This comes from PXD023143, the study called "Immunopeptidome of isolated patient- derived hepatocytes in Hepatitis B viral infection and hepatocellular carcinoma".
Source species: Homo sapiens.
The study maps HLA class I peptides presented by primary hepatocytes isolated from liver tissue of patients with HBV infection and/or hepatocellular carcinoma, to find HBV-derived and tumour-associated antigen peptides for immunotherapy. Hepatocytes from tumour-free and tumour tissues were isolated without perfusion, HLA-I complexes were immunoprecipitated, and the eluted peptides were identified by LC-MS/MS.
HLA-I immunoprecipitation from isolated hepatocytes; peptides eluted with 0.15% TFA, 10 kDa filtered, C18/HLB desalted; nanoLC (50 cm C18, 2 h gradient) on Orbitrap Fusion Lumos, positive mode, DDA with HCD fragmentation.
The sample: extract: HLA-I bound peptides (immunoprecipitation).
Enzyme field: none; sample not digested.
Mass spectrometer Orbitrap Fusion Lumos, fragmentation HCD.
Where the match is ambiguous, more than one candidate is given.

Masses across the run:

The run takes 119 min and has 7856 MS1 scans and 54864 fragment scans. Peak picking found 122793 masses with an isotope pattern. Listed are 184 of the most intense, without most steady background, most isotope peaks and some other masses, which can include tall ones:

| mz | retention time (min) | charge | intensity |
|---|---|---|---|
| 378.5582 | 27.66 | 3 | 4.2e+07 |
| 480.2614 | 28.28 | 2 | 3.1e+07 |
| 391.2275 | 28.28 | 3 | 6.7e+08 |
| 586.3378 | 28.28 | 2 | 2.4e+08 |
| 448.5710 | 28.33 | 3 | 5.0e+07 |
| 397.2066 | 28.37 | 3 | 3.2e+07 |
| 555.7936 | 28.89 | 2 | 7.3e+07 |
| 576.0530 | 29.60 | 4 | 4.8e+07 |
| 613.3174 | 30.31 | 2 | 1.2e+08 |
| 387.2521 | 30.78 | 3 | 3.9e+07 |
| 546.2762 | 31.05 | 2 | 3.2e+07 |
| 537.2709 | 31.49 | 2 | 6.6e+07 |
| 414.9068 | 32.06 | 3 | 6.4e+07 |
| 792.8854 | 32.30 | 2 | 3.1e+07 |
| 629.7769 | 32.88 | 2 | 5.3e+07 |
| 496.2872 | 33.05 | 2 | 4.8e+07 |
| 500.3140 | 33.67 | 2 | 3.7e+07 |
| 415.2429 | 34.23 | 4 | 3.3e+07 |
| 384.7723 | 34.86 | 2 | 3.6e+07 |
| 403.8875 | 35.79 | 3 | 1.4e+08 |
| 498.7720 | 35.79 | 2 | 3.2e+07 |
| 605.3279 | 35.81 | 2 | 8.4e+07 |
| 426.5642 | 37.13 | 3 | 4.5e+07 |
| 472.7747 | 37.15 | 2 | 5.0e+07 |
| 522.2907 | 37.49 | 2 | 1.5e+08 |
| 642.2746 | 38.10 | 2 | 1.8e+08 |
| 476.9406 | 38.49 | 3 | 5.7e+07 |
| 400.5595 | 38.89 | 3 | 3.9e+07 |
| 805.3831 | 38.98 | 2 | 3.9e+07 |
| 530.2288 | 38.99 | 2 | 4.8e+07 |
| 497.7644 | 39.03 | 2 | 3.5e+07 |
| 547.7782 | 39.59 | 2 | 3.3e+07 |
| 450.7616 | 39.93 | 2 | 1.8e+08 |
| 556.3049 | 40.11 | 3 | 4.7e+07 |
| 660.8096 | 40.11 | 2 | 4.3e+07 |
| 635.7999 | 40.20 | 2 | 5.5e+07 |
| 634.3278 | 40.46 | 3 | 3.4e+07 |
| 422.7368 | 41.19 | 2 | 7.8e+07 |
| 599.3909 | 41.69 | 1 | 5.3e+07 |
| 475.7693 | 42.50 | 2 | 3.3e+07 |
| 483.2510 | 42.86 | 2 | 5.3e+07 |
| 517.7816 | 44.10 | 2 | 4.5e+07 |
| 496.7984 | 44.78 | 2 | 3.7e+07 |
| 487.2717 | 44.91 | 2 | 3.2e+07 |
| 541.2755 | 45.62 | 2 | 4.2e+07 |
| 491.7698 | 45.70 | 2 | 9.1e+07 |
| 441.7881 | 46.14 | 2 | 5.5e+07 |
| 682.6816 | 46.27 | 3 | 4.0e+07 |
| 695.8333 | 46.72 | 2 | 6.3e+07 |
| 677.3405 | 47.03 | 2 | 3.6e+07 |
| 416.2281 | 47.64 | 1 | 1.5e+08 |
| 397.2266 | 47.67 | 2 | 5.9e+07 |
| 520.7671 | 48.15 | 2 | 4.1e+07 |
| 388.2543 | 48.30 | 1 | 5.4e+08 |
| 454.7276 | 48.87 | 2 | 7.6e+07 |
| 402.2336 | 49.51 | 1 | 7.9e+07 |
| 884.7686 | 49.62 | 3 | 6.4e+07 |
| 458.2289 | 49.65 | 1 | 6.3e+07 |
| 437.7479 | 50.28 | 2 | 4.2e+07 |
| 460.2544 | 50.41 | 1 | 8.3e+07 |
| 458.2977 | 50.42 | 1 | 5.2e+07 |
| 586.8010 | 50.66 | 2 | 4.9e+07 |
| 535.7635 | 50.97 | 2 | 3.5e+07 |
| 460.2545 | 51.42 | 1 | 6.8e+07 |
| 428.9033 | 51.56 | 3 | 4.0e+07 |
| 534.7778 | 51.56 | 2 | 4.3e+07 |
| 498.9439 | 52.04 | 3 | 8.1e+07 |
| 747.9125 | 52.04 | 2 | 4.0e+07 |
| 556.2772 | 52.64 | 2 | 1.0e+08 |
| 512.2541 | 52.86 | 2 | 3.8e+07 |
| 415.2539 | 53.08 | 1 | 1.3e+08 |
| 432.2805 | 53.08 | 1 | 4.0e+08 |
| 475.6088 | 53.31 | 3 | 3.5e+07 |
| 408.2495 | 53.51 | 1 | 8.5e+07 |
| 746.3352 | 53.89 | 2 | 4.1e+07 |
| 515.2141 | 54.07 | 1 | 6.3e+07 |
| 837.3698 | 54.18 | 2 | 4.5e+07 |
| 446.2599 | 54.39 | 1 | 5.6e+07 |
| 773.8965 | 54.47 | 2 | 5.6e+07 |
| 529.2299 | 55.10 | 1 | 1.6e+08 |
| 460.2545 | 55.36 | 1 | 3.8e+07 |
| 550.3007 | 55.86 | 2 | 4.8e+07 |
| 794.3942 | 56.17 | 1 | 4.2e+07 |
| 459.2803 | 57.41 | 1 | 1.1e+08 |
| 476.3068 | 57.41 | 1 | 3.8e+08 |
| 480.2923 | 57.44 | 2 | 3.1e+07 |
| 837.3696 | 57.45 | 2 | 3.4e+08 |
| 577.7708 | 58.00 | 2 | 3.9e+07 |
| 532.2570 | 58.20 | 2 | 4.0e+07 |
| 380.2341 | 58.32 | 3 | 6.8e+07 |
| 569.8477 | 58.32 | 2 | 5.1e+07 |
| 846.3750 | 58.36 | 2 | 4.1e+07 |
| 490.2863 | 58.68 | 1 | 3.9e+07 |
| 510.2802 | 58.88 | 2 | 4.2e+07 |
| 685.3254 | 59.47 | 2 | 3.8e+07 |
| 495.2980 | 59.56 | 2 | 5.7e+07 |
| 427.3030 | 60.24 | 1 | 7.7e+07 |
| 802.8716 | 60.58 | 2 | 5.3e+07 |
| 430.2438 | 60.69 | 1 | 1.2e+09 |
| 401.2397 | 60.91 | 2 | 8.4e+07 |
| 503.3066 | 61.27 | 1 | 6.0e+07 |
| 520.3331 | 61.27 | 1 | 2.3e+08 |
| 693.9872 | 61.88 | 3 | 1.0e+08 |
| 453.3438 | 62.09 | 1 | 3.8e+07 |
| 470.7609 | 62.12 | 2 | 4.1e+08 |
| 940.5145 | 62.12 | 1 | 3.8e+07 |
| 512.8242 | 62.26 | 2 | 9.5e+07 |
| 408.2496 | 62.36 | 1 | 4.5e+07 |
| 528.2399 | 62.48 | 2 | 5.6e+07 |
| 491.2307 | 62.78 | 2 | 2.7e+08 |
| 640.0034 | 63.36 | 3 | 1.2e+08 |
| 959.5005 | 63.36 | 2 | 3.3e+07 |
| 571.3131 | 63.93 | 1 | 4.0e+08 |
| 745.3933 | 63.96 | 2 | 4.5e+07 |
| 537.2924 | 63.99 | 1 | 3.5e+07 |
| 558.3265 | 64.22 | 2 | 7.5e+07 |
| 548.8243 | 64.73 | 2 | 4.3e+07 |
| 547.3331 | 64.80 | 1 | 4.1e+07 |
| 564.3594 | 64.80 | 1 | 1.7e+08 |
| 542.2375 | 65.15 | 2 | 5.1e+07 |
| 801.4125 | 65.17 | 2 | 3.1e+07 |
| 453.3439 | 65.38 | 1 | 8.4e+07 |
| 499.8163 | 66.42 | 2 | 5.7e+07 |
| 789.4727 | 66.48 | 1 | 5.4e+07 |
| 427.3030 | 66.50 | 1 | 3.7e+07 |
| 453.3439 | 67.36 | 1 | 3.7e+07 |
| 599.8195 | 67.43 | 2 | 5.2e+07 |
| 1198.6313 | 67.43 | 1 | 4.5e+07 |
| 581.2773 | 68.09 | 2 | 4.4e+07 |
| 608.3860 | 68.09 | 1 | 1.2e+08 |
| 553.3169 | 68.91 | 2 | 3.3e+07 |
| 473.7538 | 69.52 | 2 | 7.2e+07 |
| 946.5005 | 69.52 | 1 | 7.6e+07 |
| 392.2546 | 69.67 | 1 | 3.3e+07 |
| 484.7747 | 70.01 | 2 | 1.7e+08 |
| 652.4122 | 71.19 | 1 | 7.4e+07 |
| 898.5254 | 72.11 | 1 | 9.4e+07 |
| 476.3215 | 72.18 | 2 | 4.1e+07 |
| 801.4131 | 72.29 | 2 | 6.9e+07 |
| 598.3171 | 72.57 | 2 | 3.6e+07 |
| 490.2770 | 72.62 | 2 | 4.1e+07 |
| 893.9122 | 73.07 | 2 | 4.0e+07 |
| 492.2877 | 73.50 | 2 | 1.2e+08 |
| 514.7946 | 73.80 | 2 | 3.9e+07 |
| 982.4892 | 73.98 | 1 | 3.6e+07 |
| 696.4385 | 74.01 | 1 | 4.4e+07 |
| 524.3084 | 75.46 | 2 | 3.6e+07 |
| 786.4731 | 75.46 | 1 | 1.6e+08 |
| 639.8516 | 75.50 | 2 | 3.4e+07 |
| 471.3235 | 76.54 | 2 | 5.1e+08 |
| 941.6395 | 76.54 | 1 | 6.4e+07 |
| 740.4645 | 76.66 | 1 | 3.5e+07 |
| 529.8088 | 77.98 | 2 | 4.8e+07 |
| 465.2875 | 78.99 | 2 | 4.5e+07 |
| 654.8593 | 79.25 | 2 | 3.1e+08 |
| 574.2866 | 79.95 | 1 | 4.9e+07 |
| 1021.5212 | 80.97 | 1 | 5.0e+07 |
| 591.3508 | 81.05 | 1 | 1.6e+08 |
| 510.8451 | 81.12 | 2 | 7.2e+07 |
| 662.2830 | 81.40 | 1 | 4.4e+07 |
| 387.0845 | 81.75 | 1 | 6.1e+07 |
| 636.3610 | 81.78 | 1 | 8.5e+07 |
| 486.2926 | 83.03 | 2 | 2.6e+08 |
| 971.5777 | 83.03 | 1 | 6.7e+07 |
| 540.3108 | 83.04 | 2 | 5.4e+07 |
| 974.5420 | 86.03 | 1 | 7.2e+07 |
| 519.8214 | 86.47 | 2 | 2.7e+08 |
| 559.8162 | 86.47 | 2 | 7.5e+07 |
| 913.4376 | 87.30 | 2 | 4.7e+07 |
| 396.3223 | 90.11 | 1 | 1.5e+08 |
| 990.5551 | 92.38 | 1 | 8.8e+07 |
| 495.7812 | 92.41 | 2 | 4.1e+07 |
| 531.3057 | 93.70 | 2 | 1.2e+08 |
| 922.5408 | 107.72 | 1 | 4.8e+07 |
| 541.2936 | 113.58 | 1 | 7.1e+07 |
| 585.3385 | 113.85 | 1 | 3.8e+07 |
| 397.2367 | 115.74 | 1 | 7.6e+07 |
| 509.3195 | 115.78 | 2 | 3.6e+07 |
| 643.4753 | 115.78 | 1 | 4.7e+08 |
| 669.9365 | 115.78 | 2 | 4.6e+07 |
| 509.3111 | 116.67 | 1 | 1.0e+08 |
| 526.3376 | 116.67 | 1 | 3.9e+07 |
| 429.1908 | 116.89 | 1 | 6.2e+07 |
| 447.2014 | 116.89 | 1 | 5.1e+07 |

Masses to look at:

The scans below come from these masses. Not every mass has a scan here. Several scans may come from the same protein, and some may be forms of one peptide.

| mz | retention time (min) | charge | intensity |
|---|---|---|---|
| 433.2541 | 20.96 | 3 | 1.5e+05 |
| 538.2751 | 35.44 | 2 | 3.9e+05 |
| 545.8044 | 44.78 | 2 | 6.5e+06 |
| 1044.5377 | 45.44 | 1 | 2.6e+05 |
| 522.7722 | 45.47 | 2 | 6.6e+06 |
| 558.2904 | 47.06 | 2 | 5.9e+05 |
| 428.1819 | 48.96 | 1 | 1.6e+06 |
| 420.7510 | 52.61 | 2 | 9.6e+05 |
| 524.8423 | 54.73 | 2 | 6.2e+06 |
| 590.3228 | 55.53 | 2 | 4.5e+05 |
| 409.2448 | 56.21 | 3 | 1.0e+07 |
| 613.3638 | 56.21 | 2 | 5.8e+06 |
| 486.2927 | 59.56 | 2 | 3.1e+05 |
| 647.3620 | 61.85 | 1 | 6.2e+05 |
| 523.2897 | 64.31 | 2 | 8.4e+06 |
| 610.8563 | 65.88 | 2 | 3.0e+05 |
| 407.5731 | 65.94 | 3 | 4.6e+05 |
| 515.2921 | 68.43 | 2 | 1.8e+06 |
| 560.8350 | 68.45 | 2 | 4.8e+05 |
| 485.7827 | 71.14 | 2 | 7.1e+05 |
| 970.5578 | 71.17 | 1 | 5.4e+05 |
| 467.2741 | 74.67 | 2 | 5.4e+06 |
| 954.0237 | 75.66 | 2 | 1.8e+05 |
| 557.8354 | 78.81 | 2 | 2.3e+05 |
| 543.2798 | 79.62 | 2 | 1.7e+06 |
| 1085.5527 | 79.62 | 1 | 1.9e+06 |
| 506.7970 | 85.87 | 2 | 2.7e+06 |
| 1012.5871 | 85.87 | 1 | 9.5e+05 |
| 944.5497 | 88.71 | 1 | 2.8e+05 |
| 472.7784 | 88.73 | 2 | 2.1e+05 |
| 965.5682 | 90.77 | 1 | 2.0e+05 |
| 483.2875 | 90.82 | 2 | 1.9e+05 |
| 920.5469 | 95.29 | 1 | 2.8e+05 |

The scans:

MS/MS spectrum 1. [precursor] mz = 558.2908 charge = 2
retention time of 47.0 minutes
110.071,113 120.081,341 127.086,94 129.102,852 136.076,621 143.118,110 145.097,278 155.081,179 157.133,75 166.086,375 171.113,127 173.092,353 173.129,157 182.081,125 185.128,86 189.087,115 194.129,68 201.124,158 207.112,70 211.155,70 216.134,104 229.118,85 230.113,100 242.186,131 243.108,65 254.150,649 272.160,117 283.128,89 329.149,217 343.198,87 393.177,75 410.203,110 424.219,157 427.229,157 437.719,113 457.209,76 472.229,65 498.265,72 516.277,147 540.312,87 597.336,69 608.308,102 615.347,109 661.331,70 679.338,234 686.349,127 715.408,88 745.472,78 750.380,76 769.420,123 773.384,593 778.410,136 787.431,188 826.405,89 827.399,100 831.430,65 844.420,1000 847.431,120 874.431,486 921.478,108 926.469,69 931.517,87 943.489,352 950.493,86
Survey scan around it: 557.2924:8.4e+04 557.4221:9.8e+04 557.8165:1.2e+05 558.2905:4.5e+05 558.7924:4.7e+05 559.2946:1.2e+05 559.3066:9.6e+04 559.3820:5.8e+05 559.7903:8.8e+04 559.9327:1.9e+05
What each peak is: 166.09 = y1+ +F | 329.15 = y2+ +Y | 457.21 = y3+ +Q | 686.35 = y5+ +KT | 773.38 = y6+ +S | 844.42 = y7+ +A | 943.49 = y8+ +V | 173.09 = b2+ +AT | 272.16 = b3+ +V | 343.20 = b4+ +A | 787.43 = b8+ | 950.49 = b9+ +Y | 826.41 = y7-H2O+ | 827.40 = y7-NH3+ | 926.47 = y8-NH3+ | 155.08 = b2-H2O+ | 254.15 = b3-H2O+ | 540.31 = b6-H2O+ | 769.42 = b8-H2O+ | 145.10 = a2+ | 143.12 = int. VA-CO | 171.11 = int. VA | 173.13 = int. TV-CO | 201.12 = int. TV | 216.13 = int. SK | 230.11 = int. TQ | 393.18 = int. TQY | 120.08 = immonium F | 136.08 = immonium Y
Peptide call: ATVASKTQYF, confident

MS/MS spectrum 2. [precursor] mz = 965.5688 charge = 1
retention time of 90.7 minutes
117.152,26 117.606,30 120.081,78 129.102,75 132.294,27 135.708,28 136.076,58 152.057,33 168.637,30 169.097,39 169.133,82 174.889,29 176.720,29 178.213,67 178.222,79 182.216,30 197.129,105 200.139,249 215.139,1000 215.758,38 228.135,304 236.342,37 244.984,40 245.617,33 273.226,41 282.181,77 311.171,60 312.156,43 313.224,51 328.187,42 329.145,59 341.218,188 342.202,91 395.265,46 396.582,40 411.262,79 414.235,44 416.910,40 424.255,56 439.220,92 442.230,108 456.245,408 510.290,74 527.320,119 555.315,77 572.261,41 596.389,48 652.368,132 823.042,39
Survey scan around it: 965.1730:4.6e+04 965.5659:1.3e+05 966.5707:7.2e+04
What each peak is: 215.14 = y2+ +PV | 411.26 = y4+ +PV | 228.14 = b2+ +NL | 341.22 = b3+ +L | 456.25 = b4+ +D | 555.32 = b5+ +V | 652.37 = b6+ +P | 197.13 = y2-H2O+ | 439.22 = b4-NH3+ | 200.14 = a2+ | 313.22 = a3+ | 527.32 = a5+ | 312.16 = int. DVP | 328.19 = int. LDV | 342.20 = int. LLD
Peptide call: NLLDVPVPV, confident

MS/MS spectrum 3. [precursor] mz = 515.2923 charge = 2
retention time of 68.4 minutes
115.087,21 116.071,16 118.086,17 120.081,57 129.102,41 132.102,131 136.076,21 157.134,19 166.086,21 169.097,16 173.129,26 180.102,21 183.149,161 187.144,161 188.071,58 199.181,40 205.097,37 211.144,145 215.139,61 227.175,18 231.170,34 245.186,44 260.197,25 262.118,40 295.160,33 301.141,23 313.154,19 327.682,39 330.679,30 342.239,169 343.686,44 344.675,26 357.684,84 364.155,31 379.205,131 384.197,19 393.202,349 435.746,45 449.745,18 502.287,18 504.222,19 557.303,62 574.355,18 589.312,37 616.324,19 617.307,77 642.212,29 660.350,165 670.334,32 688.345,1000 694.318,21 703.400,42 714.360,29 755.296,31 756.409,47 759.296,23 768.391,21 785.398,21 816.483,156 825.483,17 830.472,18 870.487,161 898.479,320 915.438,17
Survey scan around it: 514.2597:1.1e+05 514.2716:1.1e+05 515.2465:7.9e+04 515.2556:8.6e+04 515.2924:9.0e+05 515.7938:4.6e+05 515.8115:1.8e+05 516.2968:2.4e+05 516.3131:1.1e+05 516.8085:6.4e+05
What each peak is: 132.10 = y1+ +L | 245.19 = y2+ +L | 342.24 = y3+ +P | 504.22 = b4+ | 617.31 = b5+ +L | 688.35 = b6+ +A | 344.68 = b6++ | 785.40 = b7+ +P | 393.20 = b7++ | 898.48 = b8+ +L | 449.75 = b8++ | 227.18 = y2-H2O+ | 670.33 = b6-H2O+ | 384.20 = b7-H2O++ | 589.31 = a5+ | 660.35 = a6+ | 870.49 = a8+ | 169.10 = int. AP | 183.15 = int. PL-CO | 211.14 = int. PL
Peptide call: MSRELAPLL, confident

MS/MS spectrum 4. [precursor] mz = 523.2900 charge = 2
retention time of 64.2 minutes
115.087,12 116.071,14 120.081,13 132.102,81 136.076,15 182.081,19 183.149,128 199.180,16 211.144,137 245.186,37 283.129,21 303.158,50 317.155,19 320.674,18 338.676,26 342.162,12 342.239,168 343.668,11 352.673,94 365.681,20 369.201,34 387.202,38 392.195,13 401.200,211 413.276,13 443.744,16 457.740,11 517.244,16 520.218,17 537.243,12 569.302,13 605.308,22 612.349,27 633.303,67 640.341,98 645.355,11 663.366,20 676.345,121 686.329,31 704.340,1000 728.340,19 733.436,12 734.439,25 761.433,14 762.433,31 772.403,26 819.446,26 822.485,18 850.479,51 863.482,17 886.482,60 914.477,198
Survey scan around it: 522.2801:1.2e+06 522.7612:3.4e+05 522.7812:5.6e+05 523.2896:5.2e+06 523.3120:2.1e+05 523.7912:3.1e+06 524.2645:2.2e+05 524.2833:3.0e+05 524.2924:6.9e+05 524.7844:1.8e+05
Relative to scan 3, this peptide measures about 16.00 Da heavier. The peaks in common include scan 3's y1+, y2+ and y3+. Shifted by that mass, divided by the ion's charge: scan 3's b4+ to 520.22, b5+ to 633.30, b6+ to 704.34, b6++ to 352.67, b7++ to 401.20.
What each peak is: 132.10 = y1+ +L | 245.19 = y2+ +L | 342.24 = y3+ +P | 413.28 = y4+ +A | 520.22 = b4+ | 633.30 = b5+ +L | 317.16 = b5++ | 704.34 = b6+ +A | 352.67 = b6++ | 401.20 = b7++ +P | 914.48 = b8+ +L | 457.74 = b8++ | 569.30 = b5-CH4SO+ | 640.34 = b6-CH4SO+ | 686.33 = b6-H2O+ | 343.67 = b6-H2O++ | 392.20 = b7-H2O++ | 850.48 = b8-CH4SO+ | 605.31 = a5+ | 676.35 = a6+ | 886.48 = a8+ | 183.15 = int. PL-CO | 211.14 = int. PL
Peptide call: M(ox)SRELAPLL, confident

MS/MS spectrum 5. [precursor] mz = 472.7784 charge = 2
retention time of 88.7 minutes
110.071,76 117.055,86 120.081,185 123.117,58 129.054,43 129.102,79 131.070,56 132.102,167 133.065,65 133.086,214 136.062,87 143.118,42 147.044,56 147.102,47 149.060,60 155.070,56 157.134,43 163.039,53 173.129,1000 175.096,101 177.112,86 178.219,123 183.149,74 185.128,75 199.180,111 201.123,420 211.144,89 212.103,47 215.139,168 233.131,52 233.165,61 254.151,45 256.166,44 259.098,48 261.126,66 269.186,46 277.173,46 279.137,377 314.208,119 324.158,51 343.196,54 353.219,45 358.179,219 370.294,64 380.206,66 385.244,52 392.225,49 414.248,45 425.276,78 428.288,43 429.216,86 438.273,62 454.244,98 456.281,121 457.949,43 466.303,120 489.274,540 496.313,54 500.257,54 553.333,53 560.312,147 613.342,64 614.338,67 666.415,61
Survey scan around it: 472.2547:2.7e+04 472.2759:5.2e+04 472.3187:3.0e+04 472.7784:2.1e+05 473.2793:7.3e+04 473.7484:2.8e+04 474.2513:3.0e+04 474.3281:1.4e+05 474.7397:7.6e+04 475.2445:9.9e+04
What each peak is: 132.10 = y1+ +L | 279.14 = y2+ +M(ox) | 392.23 = y3+ +I | 489.27 = y4+ +P | 560.31 = y5+ +A | 201.12 = b2+ +SL | 314.21 = b3+ +L | 385.24 = b4+ +A | 456.28 = b5+ +A | 553.33 = b6+ +P | 666.42 = b7+ +I | 215.14 = y2-CH4SO+ | 261.13 = y2-H2O+ | 425.28 = y4-CH4SO+ | 496.31 = y5-CH4SO+ | 438.27 = b5-H2O+ | 173.13 = a2+ | 428.29 = a5+ | 157.13 = int. LA-CO | 183.15 = int. PI-CO | 185.13 = int. LA | 211.14 = int. PI | 256.17 = int. LAA | 353.22 = int. LAAP | 358.18 = int. PIM(ox) | 429.22 = int. APIM(ox)
Peptide call: SLLAAPIM(ox)L, confident

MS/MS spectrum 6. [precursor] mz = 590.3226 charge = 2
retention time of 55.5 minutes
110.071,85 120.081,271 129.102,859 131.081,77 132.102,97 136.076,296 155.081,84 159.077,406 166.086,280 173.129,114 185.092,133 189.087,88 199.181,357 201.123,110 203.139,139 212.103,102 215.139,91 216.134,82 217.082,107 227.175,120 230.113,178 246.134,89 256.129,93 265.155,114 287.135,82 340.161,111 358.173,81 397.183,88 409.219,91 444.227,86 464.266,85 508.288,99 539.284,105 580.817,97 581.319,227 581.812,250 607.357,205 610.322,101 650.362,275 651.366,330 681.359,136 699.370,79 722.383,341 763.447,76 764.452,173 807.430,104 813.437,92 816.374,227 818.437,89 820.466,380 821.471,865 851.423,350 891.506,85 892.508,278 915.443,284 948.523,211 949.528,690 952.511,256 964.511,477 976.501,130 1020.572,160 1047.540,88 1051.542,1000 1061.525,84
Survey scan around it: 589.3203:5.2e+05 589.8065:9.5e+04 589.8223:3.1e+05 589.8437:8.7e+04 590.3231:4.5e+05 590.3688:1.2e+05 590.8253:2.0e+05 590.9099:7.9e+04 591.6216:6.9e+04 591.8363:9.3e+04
What each peak is: 409.22 = y3+ +RAY | 508.29 = y4+ +V | 607.36 = y5+ +V | 722.38 = y6+ +D | 851.42 = y7+ +E | 964.51 = y8+ +L | 1051.54 = y9+ +S | 216.13 = b2+ +KS | 464.27 = b8++ | 581.32 = p-H2O++ | 581.81 = p-NH3++ | 136.08 = immonium Y
Peptide call: KSLEDVVRAY, confident
Another precursor seems to contribute: TGAGAGLGRAYAL, 2+, precursor 589.32. Ions: 132.10 = y1+ | 159.08 = b2+ | 203.14 = y2+ | 230.11 = b3+ | 287.14 = b4+ | 358.17 = b5+ | 650.36 = y6+ | 763.45 = y7+ | 820.47 = y8+ | 891.51 = y9+ | 948.52 = y10+

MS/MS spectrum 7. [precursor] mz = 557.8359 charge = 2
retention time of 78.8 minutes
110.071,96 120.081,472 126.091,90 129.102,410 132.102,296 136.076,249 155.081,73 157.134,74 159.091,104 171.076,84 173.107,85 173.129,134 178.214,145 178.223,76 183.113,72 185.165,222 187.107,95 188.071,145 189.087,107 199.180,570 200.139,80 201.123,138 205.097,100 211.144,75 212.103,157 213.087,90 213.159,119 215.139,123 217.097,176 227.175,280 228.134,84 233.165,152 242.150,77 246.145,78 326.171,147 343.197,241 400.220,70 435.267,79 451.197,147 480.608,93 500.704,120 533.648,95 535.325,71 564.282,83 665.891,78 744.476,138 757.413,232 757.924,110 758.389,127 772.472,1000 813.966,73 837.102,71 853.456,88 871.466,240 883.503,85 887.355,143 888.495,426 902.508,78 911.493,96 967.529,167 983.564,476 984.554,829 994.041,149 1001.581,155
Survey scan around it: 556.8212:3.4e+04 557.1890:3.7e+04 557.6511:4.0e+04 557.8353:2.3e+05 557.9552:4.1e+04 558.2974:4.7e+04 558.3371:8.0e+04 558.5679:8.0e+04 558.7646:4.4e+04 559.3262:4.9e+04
What each peak is: 132.10 = y1+ +L | 246.15 = y2+ +N | 343.20 = y3+ +P | 888.50 = y7+ | 1001.58 = y8+ +L | 227.18 = b2+ +LL | 772.47 = b6+ | 435.27 = b7++ +P | 983.56 = b8+ +N | 228.13 = y2-H2O+ | 326.17 = y3-NH3+ | 758.39 = y6-NH3+ | 871.47 = y7-NH3+ | 984.55 = y8-NH3+ | 199.18 = a2+ | 744.48 = a6+ | 212.10 = int. PN | 120.08 = immonium F
Peptide call: LLLRFEPNL, confident

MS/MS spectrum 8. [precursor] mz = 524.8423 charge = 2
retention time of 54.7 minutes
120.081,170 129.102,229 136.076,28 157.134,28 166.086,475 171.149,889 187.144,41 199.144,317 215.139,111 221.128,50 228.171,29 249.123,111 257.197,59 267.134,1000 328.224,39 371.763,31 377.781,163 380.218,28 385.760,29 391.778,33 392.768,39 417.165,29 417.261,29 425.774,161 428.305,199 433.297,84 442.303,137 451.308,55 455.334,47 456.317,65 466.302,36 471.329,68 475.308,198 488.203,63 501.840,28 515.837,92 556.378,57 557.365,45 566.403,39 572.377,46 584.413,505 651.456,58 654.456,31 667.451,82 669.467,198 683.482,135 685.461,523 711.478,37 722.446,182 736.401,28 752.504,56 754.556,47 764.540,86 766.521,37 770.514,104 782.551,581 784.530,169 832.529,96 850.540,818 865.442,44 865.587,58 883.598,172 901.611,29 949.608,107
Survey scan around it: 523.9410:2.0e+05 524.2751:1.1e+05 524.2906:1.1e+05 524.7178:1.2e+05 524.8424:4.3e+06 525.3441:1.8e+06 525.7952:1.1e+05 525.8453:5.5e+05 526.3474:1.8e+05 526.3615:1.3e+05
What each peak is: 166.09 = y1+ +F | 267.13 = y2+ +T | 380.22 = y3+ +I | 722.45 = y6+ +KTL | 850.54 = y7+ +K | 425.77 = y7++ | 949.61 = y8+ +V | 475.31 = y8++ | 199.14 = b2+ +VV | 455.33 = b4+ +KK | 228.17 = b4++ | 556.38 = b5+ +T | 669.47 = b6+ +L | 782.55 = b7+ +I | 391.78 = b7++ | 883.60 = b8+ +T | 442.30 = b8++ | 249.12 = y2-H2O+ | 832.53 = y7-H2O+ | 417.26 = y7-NH3++ | 466.30 = y8-H2O++ | 651.46 = b6-H2O+ | 764.54 = b7-H2O+ | 865.59 = b8-H2O+ | 433.30 = b8-H2O++ | 171.15 = a2+ | 754.56 = a7+ | 515.84 = p-H2O++ | 187.14 = int. TL-CO | 215.14 = int. TL | 257.20 = int. KK | 328.22 = int. TLI | 456.32 = int. KTLI | 471.33 = int. KKTL | 120.08 = immonium F
Peptide call: VVKKTLITF, confident

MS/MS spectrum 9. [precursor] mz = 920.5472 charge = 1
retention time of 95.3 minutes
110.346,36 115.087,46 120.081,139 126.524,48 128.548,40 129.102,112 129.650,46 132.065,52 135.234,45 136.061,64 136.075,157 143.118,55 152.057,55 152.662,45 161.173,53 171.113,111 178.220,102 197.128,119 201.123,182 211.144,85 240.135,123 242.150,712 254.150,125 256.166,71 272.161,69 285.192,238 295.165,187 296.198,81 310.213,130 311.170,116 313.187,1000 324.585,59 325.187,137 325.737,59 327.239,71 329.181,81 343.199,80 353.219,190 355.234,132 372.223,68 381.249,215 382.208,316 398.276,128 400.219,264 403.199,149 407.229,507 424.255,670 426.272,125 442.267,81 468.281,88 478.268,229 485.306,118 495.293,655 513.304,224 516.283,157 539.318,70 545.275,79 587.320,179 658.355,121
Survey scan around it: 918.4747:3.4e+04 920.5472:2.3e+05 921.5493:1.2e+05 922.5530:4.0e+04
What each peak is: 295.17 = y2+ +YL | 171.11 = b2+ +GL | 242.15 = b3+ +A | 313.19 = b4+ +A | 426.27 = b5+ +I | 513.30 = b6+ +S | 495.29 = b6-H2O+ | 143.12 = a2+ | 285.19 = a4+ | 398.28 = a5+ | 485.31 = a6+ | 254.15 = int. AIS-H2O | 256.17 = int. LAA | 272.16 = int. AIS | 343.20 = int. AAIS | 136.08 = immonium Y
Peptide call: GLAAISLYL, probable

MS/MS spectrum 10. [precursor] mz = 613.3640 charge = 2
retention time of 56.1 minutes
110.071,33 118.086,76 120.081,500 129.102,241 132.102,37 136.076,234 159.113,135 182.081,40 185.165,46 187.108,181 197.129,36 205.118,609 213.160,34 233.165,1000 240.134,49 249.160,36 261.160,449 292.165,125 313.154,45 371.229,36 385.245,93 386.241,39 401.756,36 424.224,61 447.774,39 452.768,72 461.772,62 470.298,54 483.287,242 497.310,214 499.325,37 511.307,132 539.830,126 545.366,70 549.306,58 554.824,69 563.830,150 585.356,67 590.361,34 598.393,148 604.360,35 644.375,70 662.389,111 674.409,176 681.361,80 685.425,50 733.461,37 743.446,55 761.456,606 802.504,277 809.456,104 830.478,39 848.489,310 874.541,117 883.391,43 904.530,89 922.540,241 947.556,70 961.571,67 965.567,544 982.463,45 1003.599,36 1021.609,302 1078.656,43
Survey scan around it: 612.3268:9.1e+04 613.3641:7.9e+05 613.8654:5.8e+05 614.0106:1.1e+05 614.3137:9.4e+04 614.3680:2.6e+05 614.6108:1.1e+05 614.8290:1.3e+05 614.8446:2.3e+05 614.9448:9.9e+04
What each peak is: 118.09 = y1+ +V | 205.12 = y2+ +S | 545.37 = y5+ +KLV | 674.41 = y6+ +E | 802.50 = y7+ +K | 401.76 = y7++ | 965.57 = y8+ +Y | 483.29 = y8++ | 1078.66 = y9+ +L | 539.83 = y9++ | 261.16 = b2+ +FL | 424.22 = b3+ +Y | 681.36 = b5+ +KE | 809.46 = b6+ +K | 922.54 = b7+ +L | 461.77 = b7++ | 1021.61 = b8+ +V | 511.31 = b8++ | 554.82 = b9++ +S | 187.11 = y2-H2O+ | 947.56 = y8-H2O+ | 904.53 = b7-H2O+ | 452.77 = b7-H2O++ | 1003.60 = b8-H2O+ | 233.17 = a2+ | 604.36 = p-H2O++ | 185.17 = int. LV-CO | 213.16 = int. LV | 292.17 = int. YK | 371.23 = int. EKL | 386.24 = int. KEK | 470.30 = int. EKLV | 499.33 = int. KEKL | 549.31 = int. YKEK | 120.08 = immonium F | 136.08 = immonium Y
Peptide call: FLYKEKLVSV, confident

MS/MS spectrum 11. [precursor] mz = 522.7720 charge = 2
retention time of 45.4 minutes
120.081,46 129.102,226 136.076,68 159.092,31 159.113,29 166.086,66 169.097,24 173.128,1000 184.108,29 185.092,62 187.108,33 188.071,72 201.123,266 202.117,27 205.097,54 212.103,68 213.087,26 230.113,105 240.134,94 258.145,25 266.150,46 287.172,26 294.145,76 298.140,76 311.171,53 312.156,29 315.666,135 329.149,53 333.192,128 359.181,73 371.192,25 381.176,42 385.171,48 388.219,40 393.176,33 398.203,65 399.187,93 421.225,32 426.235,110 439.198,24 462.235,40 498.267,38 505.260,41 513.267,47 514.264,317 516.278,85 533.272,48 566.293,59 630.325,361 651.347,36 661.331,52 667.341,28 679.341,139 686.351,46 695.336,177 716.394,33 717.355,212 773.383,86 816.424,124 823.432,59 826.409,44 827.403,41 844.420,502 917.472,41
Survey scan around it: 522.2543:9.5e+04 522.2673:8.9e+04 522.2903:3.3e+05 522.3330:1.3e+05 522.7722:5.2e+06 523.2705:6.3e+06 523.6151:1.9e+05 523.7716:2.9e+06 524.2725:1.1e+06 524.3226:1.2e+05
Relative to scan 1, this peptide measures about 71.04 Da lighter. The peaks in common include that scan's y1+, y2+, y5+, y6+ and y7+. Moved by the same mass: that scan's b3+ to 201.12 (b2+ here), b8+ to 716.39 (b7+ here).
What each peak is: 166.09 = y1+ +F | 329.15 = y2+ +Y | 686.35 = y5+ +KTQ | 773.38 = y6+ +S | 844.42 = y7+ +A | 201.12 = b2+ +TV | 716.39 = b7+ | 439.20 = y3-H2O+ | 826.41 = y7-H2O+ | 173.13 = a2+ | 240.13 = int. VAS-H2O | 258.15 = int. VAS | 287.17 = int. ASK | 388.22 = int. ASKT | 393.18 = int. TQY | 120.08 = immonium F | 136.08 = immonium Y
Peptide call: TVASKTQYF, confident
Another precursor seems to contribute: QTVSPAEKW, 2+, precursor 523.27. Ions: 205.10 = y1+ | 230.11 = b2+ | 333.19 = y2+ | 462.24 = y3+ | 513.27 = b5+ | 533.27 = y4+ | 630.33 = y5+ | 717.36 = y6+ | 816.42 = y7+ | 917.47 = y8+

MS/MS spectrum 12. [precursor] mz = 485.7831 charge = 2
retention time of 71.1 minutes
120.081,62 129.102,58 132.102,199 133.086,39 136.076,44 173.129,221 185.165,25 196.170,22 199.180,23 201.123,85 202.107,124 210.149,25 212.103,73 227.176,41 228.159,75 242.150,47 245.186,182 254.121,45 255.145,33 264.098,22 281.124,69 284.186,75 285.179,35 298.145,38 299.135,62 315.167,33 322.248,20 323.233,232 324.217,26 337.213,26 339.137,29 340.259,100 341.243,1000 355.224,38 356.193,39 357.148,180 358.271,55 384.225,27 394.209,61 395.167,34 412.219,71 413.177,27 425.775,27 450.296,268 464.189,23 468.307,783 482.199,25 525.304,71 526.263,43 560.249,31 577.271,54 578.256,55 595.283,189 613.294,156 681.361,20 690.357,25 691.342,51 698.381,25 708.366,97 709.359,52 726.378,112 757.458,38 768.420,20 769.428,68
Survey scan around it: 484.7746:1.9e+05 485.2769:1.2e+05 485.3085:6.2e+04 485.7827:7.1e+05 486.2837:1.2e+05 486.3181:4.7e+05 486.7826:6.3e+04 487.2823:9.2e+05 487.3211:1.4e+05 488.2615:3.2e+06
What each peak is: 132.10 = y1+ +L | 245.19 = y2+ +I | 358.27 = y3+ +I | 201.12 = b2+ +IS | 315.17 = b3+ +N | 412.22 = b4+ +P | 526.26 = b5+ +N | 613.29 = b6+ +S | 726.38 = b7+ +I | 227.18 = y2-H2O+ | 340.26 = y3-H2O+ | 394.21 = b4-H2O+ | 595.28 = b6-H2O+ | 708.37 = b7-H2O+ | 709.36 = b7-NH3+ | 173.13 = a2+ | 384.23 = a4+ | 698.38 = a7+ | 281.12 = int. SNP-H2O | 299.14 = int. SNP | 413.18 = int. SNPN | 525.30 = int. PNSII
Peptide call: ISNPNSIIL, confident

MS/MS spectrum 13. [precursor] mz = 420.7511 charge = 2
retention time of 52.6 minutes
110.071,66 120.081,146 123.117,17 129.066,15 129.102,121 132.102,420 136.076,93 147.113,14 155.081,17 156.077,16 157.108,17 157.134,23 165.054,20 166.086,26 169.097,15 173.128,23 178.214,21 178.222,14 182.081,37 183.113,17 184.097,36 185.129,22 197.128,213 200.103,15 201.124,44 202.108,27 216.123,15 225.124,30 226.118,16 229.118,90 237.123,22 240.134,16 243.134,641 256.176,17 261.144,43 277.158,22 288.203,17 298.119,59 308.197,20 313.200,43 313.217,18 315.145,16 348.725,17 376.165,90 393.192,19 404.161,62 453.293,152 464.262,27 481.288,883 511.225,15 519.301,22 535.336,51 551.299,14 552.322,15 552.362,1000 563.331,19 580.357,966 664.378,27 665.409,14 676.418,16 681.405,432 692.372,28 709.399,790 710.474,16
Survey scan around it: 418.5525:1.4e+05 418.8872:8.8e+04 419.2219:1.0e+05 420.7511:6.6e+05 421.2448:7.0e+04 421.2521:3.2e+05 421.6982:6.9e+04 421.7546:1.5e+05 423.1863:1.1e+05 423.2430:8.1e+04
What each peak is: 132.10 = y1+ +L | 261.14 = y2+ +E | 256.18 = b2+ +RV | 313.20 = b3+ +G | 481.29 = b5+ +PA | 580.36 = b6+ +V | 709.40 = b7+ +E | 243.13 = y2-H2O+ | 464.26 = b5-NH3+ | 563.33 = b6-NH3+ | 692.37 = b7-NH3+ | 453.29 = a5+ | 552.36 = a6+ | 681.41 = a7+ | 155.08 = int. GP | 169.10 = int. PA | 201.12 = int. VE-CO | 226.12 = int. GPA | 229.12 = int. VE
Peptide call: RVGPAVEL, confident

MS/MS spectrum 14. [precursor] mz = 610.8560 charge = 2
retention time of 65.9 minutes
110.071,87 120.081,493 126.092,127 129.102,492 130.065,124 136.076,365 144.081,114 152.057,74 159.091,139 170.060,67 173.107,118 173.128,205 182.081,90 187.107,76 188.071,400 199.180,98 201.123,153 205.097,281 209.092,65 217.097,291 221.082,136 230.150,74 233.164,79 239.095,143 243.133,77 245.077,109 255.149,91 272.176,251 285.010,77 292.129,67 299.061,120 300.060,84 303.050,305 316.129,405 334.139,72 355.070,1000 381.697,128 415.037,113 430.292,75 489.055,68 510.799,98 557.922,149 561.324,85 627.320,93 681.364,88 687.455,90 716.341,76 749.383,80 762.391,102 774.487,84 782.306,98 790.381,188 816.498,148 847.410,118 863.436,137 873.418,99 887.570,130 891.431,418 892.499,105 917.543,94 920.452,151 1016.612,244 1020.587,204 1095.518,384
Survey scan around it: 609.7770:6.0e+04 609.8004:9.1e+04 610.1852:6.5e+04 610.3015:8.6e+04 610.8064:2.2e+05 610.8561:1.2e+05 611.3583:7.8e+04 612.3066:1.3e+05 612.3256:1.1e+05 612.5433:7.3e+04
What each peak is: 205.10 = y1+ +W | 334.14 = y2+ +E | 892.50 = y7+ | 1020.59 = y8+ +K | 510.80 = y8++ | 561.32 = y9++ +T | 201.12 = b2+ +VT | 774.49 = b7+ | 887.57 = b8+ +I | 1016.61 = b9+ +E | 316.13 = y2-H2O+ | 173.13 = a2+ | 120.08 = immonium F | 159.09 = immonium W
Peptide call: VTKGKIFIEW, confident

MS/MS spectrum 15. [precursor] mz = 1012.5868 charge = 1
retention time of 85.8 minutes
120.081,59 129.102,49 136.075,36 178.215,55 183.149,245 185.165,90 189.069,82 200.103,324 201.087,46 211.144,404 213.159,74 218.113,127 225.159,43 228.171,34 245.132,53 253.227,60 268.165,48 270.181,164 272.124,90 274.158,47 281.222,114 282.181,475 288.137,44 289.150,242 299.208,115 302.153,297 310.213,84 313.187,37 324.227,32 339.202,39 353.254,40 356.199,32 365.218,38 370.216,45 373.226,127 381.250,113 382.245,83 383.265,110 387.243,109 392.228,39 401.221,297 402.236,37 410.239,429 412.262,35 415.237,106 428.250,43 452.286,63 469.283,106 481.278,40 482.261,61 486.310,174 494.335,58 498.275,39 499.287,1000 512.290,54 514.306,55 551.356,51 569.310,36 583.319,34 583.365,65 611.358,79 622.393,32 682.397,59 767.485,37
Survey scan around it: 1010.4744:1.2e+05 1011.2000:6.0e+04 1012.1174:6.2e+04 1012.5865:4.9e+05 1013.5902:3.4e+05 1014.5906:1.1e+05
What each peak is: 218.11 = y2+ +QA | 289.15 = y3+ +A | 402.24 = y4+ +L | 499.29 = y5+ +P | 213.16 = b2+ +VL | 401.22 = b4+ +MG | 514.31 = b5+ +L | 611.36 = b6+ +P | 200.10 = y2-H2O+ | 482.26 = y5-NH3+ | 185.17 = a2+ | 373.23 = a4+ | 486.31 = a5+ | 583.37 = a6+ | 268.17 = int. GLP | 282.18 = int. PLA | 302.15 = int. LMG | 313.19 = int. LAQ | 324.23 = int. LPL | 381.25 = int. GLPL | 410.24 = int. PLAQ | 415.24 = int. LMGL
Peptide call: VLMGLPLAQA, confident

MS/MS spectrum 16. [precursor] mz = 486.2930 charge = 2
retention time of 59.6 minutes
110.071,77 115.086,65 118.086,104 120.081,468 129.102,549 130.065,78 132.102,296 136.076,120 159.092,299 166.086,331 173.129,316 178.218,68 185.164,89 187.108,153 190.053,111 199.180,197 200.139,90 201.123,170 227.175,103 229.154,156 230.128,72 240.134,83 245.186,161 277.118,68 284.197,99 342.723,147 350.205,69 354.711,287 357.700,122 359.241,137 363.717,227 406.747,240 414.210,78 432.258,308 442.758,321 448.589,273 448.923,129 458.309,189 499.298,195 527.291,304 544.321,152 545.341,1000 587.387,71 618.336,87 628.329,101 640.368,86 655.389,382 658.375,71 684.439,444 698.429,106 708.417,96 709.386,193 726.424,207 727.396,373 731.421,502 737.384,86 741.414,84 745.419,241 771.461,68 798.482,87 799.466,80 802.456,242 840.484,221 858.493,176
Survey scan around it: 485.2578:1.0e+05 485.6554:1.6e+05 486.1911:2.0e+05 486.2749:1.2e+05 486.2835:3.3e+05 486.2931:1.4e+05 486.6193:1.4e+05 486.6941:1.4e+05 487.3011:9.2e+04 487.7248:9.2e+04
What each peak is: 132.10 = y1+ +L | 245.19 = y2+ +L | 858.49 = y8+ | 227.18 = b2+ +LL | 284.20 = b3+ +G | 640.37 = b6+ +DQI | 727.40 = b7+ +S | 840.48 = b8+ +L | 709.39 = b7-H2O+ | 199.18 = a2+
Peptide call: LLGDQISLL, probable or LAVGDAISLL, unlikely

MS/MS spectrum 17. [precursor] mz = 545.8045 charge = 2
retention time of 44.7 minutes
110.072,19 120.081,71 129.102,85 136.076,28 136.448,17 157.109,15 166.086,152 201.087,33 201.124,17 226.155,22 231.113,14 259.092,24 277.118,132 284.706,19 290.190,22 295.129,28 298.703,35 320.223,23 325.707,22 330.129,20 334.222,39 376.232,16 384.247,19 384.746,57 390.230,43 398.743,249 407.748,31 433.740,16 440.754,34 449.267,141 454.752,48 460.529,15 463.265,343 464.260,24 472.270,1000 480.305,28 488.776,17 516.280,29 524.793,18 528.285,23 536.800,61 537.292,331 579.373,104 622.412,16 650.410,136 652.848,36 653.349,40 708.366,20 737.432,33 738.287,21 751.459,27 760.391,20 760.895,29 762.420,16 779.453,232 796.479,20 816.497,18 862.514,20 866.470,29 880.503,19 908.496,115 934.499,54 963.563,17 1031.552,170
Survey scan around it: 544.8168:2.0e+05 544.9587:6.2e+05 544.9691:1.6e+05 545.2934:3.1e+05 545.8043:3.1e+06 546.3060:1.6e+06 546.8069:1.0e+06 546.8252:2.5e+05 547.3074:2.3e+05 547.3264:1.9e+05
What each peak is: 166.09 = y1+ +F | 295.13 = y2+ +E | 934.50 = y8+ | 384.25 = b3+ +RAR | 298.70 = b5++ +IV | 334.22 = b6++ +A | 796.48 = b7+ +E | 398.74 = b7++ | 463.27 = b8++ +E | 277.12 = y2-H2O+ | 480.31 = b4-NH3+ | 579.37 = b5-NH3+ | 290.19 = b5-NH3++ | 650.41 = b6-NH3+ | 325.71 = b6-NH3++ | 779.45 = b7-NH3+ | 390.23 = b7-NH3++ | 908.50 = b8-NH3+ | 454.75 = b8-NH3++ | 536.80 = p-H2O++ | 537.29 = p-NH3++ | 201.09 = int. AE | 259.09 = int. EE | 330.13 = int. AEE | 120.08 = immonium F
Peptide call: RARIVAEEF, confident

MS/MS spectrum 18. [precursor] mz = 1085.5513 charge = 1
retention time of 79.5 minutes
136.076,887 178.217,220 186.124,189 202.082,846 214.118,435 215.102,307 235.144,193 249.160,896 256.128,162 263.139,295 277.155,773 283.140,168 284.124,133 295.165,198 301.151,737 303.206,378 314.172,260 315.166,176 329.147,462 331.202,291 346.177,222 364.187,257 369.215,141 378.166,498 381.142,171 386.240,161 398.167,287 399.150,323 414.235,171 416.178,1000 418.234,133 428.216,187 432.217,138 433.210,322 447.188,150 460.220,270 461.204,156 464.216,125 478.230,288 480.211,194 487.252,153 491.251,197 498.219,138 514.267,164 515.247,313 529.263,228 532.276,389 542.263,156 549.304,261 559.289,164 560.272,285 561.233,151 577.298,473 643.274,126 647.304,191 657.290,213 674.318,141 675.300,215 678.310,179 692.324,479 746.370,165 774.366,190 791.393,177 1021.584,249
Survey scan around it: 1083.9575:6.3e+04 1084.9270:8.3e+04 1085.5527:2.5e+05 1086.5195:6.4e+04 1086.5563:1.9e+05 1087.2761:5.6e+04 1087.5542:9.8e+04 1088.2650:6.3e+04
What each peak is: 295.17 = y2+ +YL | 277.16 = b2+ +YL | 364.19 = b3+ +S | 478.23 = b4+ +N | 577.30 = b5+ +V | 692.32 = b6+ +D | 791.39 = b7+ +V | 491.25 = y4-H2O+ | 460.22 = b4-H2O+ | 461.20 = b4-NH3+ | 559.29 = b5-H2O+ | 560.27 = b5-NH3+ | 674.32 = b6-H2O+ | 675.30 = b6-NH3+ | 774.37 = b7-NH3+ | 249.16 = a2+ | 549.30 = a5+ | 283.14 = int. SNV-H2O | 301.15 = int. SNV | 314.17 = int. VDV | 315.17 = int. LSN | 329.15 = int. NVD | 378.17 = int. DVY | 414.24 = int. LSNV | 416.18 = int. SNVD | 428.22 = int. NVDV | 136.08 = immonium Y
Peptide call: YLSNVDVYL, confident

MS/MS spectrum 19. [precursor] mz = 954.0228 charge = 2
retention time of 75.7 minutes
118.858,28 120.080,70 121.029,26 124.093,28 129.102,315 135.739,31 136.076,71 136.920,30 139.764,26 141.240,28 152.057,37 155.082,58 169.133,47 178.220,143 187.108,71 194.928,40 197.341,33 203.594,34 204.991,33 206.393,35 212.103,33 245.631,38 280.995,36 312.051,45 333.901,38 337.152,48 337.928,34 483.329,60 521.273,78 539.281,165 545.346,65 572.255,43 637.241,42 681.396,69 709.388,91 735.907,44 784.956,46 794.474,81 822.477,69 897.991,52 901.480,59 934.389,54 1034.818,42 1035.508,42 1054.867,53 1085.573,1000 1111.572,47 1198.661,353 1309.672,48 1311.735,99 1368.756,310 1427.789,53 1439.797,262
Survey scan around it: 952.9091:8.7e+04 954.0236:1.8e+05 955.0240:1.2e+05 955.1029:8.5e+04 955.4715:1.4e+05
What each peak is: 901.48 = y9+ | 1085.57 = y11+ +PS | 1198.66 = y12+ +L | 1311.74 = y13+ +L | 1368.76 = y14+ +G | 1439.80 = y15+ +A | 539.28 = b5+ | 709.39 = b7+ +GL | 822.48 = b8+ +L | 735.91 = b15++ | 521.27 = b5-H2O+ | 681.40 = a7+ | 794.47 = a8+ | 155.08 = int. GP | 136.08 = immonium Y
Peptide call: (pyro)-QDLKAGLLPSGPRPGYAAI, probable

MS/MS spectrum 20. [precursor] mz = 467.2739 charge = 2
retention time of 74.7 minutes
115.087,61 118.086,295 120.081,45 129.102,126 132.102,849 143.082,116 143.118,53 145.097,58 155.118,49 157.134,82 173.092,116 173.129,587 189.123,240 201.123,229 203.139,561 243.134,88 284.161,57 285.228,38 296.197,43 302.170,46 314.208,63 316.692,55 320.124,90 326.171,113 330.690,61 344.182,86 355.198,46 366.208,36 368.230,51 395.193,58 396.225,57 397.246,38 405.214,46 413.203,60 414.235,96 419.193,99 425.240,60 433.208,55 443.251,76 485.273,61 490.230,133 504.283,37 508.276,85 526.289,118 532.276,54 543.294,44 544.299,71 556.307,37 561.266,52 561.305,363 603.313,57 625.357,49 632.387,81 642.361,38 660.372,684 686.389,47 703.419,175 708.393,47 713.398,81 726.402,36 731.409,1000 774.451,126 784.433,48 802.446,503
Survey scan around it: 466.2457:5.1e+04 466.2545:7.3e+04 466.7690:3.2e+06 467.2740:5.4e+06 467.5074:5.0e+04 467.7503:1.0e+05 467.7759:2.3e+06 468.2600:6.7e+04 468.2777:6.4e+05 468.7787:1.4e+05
What each peak is: 132.10 = y1+ +L | 203.14 = y2+ +A | 414.24 = b4+ | 561.31 = b5+ +F | 660.37 = b6+ +V | 330.69 = b6++ | 731.41 = b7+ +A | 366.21 = b7++ | 802.45 = b8+ +A | 396.23 = b4-H2O+ | 543.29 = b5-H2O+ | 642.36 = b6-H2O+ | 713.40 = b7-H2O+ | 784.43 = b8-H2O+ | 703.42 = a7+ | 774.45 = a8+ | 115.09 = int. AA-CO | 143.08 = int. AA | 320.12 = int. GDF | 419.19 = int. GDFV | 433.21 = int. LGDF | 120.08 = immonium F
Peptide call: KLGDFVAAL, confident

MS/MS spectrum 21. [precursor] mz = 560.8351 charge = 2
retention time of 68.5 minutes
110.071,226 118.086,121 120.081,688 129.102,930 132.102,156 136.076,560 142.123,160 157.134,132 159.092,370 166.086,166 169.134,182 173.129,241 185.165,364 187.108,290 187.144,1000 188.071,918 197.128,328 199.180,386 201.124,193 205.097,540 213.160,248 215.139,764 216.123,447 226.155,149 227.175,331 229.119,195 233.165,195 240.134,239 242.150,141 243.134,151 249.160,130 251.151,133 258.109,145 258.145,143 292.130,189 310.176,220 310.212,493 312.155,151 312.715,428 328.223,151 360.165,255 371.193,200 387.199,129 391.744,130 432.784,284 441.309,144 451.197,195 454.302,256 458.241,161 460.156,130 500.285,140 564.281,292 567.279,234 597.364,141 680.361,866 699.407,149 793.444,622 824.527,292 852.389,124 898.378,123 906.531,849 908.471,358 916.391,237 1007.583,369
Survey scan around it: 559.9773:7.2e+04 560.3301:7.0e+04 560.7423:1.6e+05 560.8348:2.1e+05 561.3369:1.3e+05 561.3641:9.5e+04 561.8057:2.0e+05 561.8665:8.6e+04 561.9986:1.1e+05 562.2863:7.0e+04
What each peak is: 310.18 = y2+ +KY | 567.28 = y4+ +QE | 680.36 = y5+ +L | 793.44 = y6+ +I | 906.53 = y7+ +L | 1007.58 = y8+ +T | 215.14 = b2+ +LT | 328.22 = b3+ +L | 441.31 = b4+ +I | 197.13 = b2-H2O+ | 310.21 = b3-H2O+ | 187.14 = a2+ | 371.19 = int. LQE | 136.08 = immonium Y
Peptide call: LTLILQEKY, confident

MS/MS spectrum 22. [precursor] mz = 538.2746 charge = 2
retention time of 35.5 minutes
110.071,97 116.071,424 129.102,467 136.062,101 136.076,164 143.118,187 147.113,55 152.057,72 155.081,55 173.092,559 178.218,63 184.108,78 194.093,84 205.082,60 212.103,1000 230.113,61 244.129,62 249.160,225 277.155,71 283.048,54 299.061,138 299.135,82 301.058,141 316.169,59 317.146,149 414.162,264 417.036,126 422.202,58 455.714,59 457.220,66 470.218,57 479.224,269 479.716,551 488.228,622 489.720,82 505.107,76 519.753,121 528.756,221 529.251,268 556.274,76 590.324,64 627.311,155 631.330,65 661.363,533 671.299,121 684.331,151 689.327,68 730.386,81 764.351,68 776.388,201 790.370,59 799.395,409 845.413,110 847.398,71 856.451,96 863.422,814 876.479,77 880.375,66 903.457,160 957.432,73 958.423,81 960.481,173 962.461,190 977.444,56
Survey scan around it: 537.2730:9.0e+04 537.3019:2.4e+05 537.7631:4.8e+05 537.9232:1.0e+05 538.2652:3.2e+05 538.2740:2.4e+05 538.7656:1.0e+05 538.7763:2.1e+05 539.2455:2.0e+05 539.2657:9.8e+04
What each peak is: 116.07 = y1+ +P | 173.09 = y2+ +G | 244.13 = y3+ +A | 671.30 = y8+ | 799.40 = y9+ +K | 962.46 = y10+ +Y | 277.16 = b2+ +IY | 903.46 = b9+ | 960.48 = b10+ +G | 155.08 = y2-H2O+ | 249.16 = a2+ | 212.10 = int. GPG | 299.14 = int. GPGS | 136.08 = immonium Y
Peptide call: IYKGPGSEAGP, probable

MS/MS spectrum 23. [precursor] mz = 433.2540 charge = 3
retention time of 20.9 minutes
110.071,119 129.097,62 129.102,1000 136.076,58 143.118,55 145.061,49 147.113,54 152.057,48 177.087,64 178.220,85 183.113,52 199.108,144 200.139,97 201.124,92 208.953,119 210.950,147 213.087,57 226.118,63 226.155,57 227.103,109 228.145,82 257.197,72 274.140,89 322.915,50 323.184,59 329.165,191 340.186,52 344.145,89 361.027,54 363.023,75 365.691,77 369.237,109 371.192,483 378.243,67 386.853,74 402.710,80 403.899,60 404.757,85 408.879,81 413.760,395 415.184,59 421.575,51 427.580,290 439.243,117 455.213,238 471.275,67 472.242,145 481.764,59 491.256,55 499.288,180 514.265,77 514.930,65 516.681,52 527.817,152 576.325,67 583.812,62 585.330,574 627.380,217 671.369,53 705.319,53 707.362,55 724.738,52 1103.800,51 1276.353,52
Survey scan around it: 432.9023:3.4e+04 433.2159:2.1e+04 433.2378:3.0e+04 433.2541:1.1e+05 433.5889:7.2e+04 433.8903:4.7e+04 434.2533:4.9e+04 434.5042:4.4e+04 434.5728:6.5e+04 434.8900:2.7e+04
What each peak is: 177.09 = y2+ +SA | 274.14 = y3+ +P | 371.19 = y4+ +P | 499.29 = y5+ +K | 627.38 = y6+ +K | 378.24 = y7++ +K | 413.76 = y8++ +A | 471.28 = y9++ +D | 527.82 = y10++ +L | 585.33 = y11++ +D | 472.24 = b4+ | 671.37 = b6+ +AK | 369.24 = y7-H2O++ | 404.76 = y8-H2O++ | 576.33 = y11-H2O++ | 226.12 = b2-H2O+ | 227.10 = b2-NH3+ | 340.19 = b3-NH3+ | 455.21 = b4-NH3+ | 427.58 = p-NH3+++ | 200.14 = int. AK | 226.16 = int. KP | 257.20 = int. KK | 344.15 = int. DLD | 415.18 = int. DLDA
Peptide call: KDLDAKKKPPSA, confident

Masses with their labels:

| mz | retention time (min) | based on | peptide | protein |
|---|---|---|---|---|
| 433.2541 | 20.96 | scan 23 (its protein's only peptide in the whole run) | KDLDAKKKPPSA | STMP1 (rests on one peptide) |
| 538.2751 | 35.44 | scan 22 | IYKGPGSEAGP | COMT |
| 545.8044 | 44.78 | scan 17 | RARIVAEEF | ARPC4 |
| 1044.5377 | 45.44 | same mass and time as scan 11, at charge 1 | TVASKTQYF | MNDA |
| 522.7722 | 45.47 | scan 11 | TVASKTQYF | MNDA |
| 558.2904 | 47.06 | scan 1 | ATVASKTQYF | MNDA |
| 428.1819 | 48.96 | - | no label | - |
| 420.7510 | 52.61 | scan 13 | RVGPAVEL | NPR1 |
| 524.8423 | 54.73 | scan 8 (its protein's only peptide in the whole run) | VVKKTLITF | PARVA (rests on one peptide) |
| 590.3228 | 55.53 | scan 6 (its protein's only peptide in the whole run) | KSLEDVVRAY | EIF3A (rests on one peptide) |
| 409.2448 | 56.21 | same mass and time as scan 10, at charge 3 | FLYKEKLVSV | DNASE1L3 |
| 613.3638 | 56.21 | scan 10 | FLYKEKLVSV | DNASE1L3 |
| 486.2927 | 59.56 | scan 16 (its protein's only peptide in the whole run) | LLGDQISLL | SLC35C2 (rests on one peptide) |
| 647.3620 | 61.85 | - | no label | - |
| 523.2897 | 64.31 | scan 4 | M(ox)SRELAPLL | DNASE1L3 |
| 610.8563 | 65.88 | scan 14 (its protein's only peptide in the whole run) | VTKGKIFIEW | ACSS2 (rests on one peptide) |
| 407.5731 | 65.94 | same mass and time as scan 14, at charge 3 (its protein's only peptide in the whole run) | VTKGKIFIEW | ACSS2 (rests on one peptide) |
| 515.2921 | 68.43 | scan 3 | MSRELAPLL | DNASE1L3 |
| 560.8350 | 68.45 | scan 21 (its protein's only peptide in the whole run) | LTLILQEKY | BTG3 (rests on one peptide) |
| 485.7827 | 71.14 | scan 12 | ISNPNSIIL | DNM1L |
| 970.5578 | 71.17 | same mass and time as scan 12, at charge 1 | ISNPNSIIL | DNM1L |
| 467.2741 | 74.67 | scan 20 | KLGDFVAAL | NPR1 |
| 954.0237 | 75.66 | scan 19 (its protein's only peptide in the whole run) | (pyro)-QDLKAGLLPSGPRPGYAAI | FDXR (rests on one peptide) |
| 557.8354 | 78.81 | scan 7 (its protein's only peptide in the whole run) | LLLRFEPNL | WFS1 (rests on one peptide) |
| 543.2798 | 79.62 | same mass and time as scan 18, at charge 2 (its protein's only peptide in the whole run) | YLSNVDVYL | NADK (rests on one peptide) |
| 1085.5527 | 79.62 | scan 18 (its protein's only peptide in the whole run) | YLSNVDVYL | NADK (rests on one peptide) |
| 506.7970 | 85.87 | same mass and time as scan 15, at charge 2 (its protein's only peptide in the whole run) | VLMGLPLAQA | LYNX1 (rests on one peptide) |
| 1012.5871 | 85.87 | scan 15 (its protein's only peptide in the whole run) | VLMGLPLAQA | LYNX1 (rests on one peptide) |
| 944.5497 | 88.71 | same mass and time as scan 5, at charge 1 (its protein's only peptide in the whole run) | SLLAAPIM(ox)L | ISYNA1 (rests on one peptide) |
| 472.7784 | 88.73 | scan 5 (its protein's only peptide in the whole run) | SLLAAPIM(ox)L | ISYNA1 (rests on one peptide) |
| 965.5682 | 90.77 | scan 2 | NLLDVPVPV | DNM1L |
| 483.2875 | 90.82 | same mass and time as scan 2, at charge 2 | NLLDVPVPV | DNM1L |
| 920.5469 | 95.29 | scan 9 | GLAAISLYL | IFT172 |

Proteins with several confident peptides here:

- Scans 1 and 11: 2 peptides of Myeloid cell nuclear differentiation antigen (MNDA, P41218). These scans cover residues 238-247 of its 407 residues.
- Scans 2 and 12: 2 peptides of Dynamin-1-like protein (DNM1L, O00429). These scans cover residues 174-182 and 624-632 of its 736 residues.
- Scans 3, 4 and 10: 2 peptides of Deoxyribonuclease gamma (DNASE1L3, Q13609). These scans cover residues 1-9 and 104-113 of its 305 residues.
- Scans 13 and 20: 2 peptides of Atrial natriuretic peptide receptor 1 (NPR1, P16066). These scans cover residues 54-61 and 164-172 of its 1061 residues.